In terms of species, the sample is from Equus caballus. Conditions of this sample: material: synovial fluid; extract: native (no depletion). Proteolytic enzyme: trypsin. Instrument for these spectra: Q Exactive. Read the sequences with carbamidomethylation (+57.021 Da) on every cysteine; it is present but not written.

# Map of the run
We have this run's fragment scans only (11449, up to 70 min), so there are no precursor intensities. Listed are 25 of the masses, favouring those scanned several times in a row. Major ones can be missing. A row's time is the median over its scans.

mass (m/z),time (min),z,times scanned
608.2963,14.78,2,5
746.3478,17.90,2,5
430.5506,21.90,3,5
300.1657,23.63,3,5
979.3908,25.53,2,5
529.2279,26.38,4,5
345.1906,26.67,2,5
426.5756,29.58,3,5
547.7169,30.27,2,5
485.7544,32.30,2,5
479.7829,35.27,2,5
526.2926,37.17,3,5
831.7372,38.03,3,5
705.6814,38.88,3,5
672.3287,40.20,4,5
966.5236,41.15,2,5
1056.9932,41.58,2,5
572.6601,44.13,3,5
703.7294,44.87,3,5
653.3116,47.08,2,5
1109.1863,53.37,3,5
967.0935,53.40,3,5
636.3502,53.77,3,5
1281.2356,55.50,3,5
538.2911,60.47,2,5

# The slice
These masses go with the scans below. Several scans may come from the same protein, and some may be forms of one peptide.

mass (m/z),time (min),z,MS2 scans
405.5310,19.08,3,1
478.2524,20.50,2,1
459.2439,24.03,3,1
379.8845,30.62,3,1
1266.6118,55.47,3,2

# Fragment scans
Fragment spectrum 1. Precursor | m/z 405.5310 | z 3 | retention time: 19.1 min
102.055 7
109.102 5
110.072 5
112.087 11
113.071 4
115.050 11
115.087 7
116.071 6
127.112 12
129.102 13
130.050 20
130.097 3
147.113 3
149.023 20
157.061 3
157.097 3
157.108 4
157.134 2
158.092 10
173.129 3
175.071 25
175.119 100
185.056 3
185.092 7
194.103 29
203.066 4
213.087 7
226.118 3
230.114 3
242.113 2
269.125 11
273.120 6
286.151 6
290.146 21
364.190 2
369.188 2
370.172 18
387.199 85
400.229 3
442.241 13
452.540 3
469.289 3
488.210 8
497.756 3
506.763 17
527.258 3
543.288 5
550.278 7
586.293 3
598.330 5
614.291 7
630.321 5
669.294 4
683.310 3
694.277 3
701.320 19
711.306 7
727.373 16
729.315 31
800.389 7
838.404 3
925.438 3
Candidates, best first:
#1 DSERPSGVPDR (0.75)
Explained peaks: 175.119: y1 +R | 290.146: y2 +D | 387.199: y3 +P | 194.103: y3++ | 543.288: y5 +GV | 630.321: y6 +S | 727.373: y7 +P | 364.190: y7++ | 442.241: y8++ +R | 506.763: y9++ +E | 550.278: y10++ +S | 203.066: b2 +DS | 488.210: b4 +ER | 729.315: b7 +PSG | 925.438: b9 +VP | 157.108: y1-H2O | 158.092: y1-NH3 | 273.120: y2-NH3 | 369.188: y3-H2O | 370.172: y3-NH3 | 497.756: y9-H2O++ | 185.056: b2-H2O | 711.306: b7-H2O | 175.071: a2 | 701.320: a7 | 129.102: GV-CO internal | 157.097: GV internal | 185.092: PS internal | 213.087: PD internal | 242.113: PSG internal | 286.151: ER internal | 102.055: imm E | 112.087: imm R-NH3

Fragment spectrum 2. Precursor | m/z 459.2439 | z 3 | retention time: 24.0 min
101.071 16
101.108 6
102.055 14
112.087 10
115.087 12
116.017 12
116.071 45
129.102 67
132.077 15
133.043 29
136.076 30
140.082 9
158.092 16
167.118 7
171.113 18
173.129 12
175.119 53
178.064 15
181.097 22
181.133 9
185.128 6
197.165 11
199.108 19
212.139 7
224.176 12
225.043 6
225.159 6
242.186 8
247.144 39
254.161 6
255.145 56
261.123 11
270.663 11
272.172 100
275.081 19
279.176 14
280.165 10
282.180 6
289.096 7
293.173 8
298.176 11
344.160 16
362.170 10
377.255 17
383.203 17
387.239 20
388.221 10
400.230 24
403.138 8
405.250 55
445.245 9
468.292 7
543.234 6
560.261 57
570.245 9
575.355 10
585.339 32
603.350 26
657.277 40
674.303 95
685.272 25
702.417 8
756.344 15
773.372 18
Candidates, best first:
#1 KIYPTVNCQPR (0.99)
Protein: Thiol proteinase inhibitor (KNG1, F7C0D9)
Explained peaks: 175.119: y1 +R | 272.172: y2 +P | 400.230: y3 +Q | 560.261: y4 +C | 674.303: y5 +N | 773.372: y6 +V | 242.186: b2 +KI | 405.250: b3 +Y | 603.350: b5 +PT | 702.417: b6 +V | 158.092: y1-NH3 | 254.161: y2-H2O | 255.145: y2-NH3 | 383.203: y3-NH3 | 543.234: y4-NH3 | 657.277: y5-NH3 | 756.344: y6-NH3 | 224.176: b2-H2O | 225.159: b2-NH3 | 387.239: b3-H2O | 388.221: b3-NH3 | 585.339: b5-H2O | 293.173: b5-H2O++ | 101.108: a1 | 377.255: a3 | 575.355: a5 | 171.113: PT-CO internal | 181.097: PT-H2O internal | 199.108: PT internal | 261.123: YP internal | 275.081: NC internal | 280.165: PTV-H2O internal | 289.096: CQ internal | 298.176: PTV internal | 344.160: YPT-H2O internal | 362.170: YPT internal | 403.138: NCQ internal | 101.071: imm Q | 112.087: imm R-NH3 | 133.043: imm C(cam) | 136.076: imm Y

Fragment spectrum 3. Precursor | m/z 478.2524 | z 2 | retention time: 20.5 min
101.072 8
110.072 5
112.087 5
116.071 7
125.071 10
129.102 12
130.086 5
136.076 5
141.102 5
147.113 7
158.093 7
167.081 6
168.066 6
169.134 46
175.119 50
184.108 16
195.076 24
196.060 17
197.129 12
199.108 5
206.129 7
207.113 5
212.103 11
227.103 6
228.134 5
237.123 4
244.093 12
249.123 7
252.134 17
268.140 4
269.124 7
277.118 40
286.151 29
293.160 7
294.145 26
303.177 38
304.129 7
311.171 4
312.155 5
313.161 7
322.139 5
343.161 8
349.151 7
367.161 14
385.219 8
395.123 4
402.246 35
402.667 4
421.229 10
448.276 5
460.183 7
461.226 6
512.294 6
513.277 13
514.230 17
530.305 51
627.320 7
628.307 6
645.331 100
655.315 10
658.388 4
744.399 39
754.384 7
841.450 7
Candidates, best first:
#1 NPVDQVQR (0.99)
Protein: Haptoglobin (LOC100067869, F6XWM5)
Explained peaks: 175.119: y1 +R | 303.177: y2 +Q | 402.246: y3 +V | 530.305: y4 +Q | 645.331: y5 +D | 744.399: y6 +V | 841.450: y7 +P | 421.229: y7++ | 212.103: b2 +NP | 311.171: b3 +V | 158.093: y1-NH3 | 286.151: y2-NH3 | 385.219: y3-NH3 | 512.294: y4-H2O | 513.277: y4-NH3 | 627.320: y5-H2O | 628.307: y5-NH3 | 195.076: b2-NH3 | 293.160: b3-H2O | 294.145: b3-NH3 | 184.108: a2 | 169.134: PV-CO internal | 197.129: PV internal | 228.134: QV internal | 244.093: DQ internal | 312.155: PVD internal | 343.161: VDQ internal | 101.072: imm Q | 112.087: imm R-NH3

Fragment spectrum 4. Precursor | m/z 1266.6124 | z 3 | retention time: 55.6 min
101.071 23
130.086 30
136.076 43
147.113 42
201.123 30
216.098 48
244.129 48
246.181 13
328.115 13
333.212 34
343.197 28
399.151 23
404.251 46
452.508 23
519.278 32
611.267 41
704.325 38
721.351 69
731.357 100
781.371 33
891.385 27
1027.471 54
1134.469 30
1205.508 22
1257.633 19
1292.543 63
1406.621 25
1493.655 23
Candidates, best first:
#1 SGVVTNYPPSEAEGLYTVISQLSLSADQCPDDASVK (0.90)
Protein: Ig-like domain-containing protein (H9GZV1)
Explained peaks: 147.113: y1 +K | 246.181: y2 +V | 333.212: y3 +S | 404.251: y4 +A | 519.278: y5 +D | 731.357: y7 +PD | 891.385: y8 +C | 1134.469: y10 +DQ | 1205.508: y11 +A | 1292.543: y12 +S | 244.129: b3 +SGV | 343.197: b4 +V | 721.351: b7 +TNY | 130.086: y1-NH3 | 704.325: b7-NH3 | 201.123: VT internal | 216.098: TN internal | 328.115: PDD internal | 399.151: PDDA internal | 611.267: PPSEAE internal | 101.071: imm Q | 136.076: imm Y

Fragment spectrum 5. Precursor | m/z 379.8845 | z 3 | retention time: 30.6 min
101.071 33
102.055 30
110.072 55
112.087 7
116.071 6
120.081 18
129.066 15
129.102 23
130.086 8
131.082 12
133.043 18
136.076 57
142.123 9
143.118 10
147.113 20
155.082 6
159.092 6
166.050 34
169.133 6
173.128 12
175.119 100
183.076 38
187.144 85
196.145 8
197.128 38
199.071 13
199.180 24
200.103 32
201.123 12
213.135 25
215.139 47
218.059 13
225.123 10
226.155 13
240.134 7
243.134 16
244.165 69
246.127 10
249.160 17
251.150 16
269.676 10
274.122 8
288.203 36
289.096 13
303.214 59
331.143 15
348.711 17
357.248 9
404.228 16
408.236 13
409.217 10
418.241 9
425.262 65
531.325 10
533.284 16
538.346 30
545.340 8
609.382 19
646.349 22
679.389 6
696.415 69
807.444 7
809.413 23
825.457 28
Candidates, best first:
#1 AQLESALHLR (0.99)
Protein: Serpin family A member 10 (SERPINA10, A0A5F5Q4D2)
Explained peaks: 175.119: y1 +R | 288.203: y2 +L | 425.262: y3 +H | 213.135: y3++ | 538.346: y4 +L | 269.676: y4++ | 609.382: y5 +A | 696.415: y6 +S | 348.711: y6++ | 825.457: y7 +E | 200.103: b2 +AQ | 408.236: y3-NH3 | 679.389: y6-NH3 | 807.444: y7-H2O | 404.228: y7-H2O++ | 183.076: b2-NH3 | 409.217: SALH internal | 101.071: imm Q | 102.055: imm E | 110.072: imm H | 112.087: imm R-NH3

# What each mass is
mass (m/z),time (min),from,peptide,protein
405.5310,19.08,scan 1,DSERPSGVPDR (uncertain),-
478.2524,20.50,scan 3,NPVDQVQR,Haptoglobin (F6XWM5)
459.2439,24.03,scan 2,KIYPTVNCQPR,KNG1
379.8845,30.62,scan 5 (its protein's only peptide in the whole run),AQLESALHLR,SERPINA10 (rests on one peptide)
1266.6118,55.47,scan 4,SGVVTNYPPSEAEGLYTVISQLSLSADQCPDDASVK,Ig-like domain-containing protein (H9GZV1)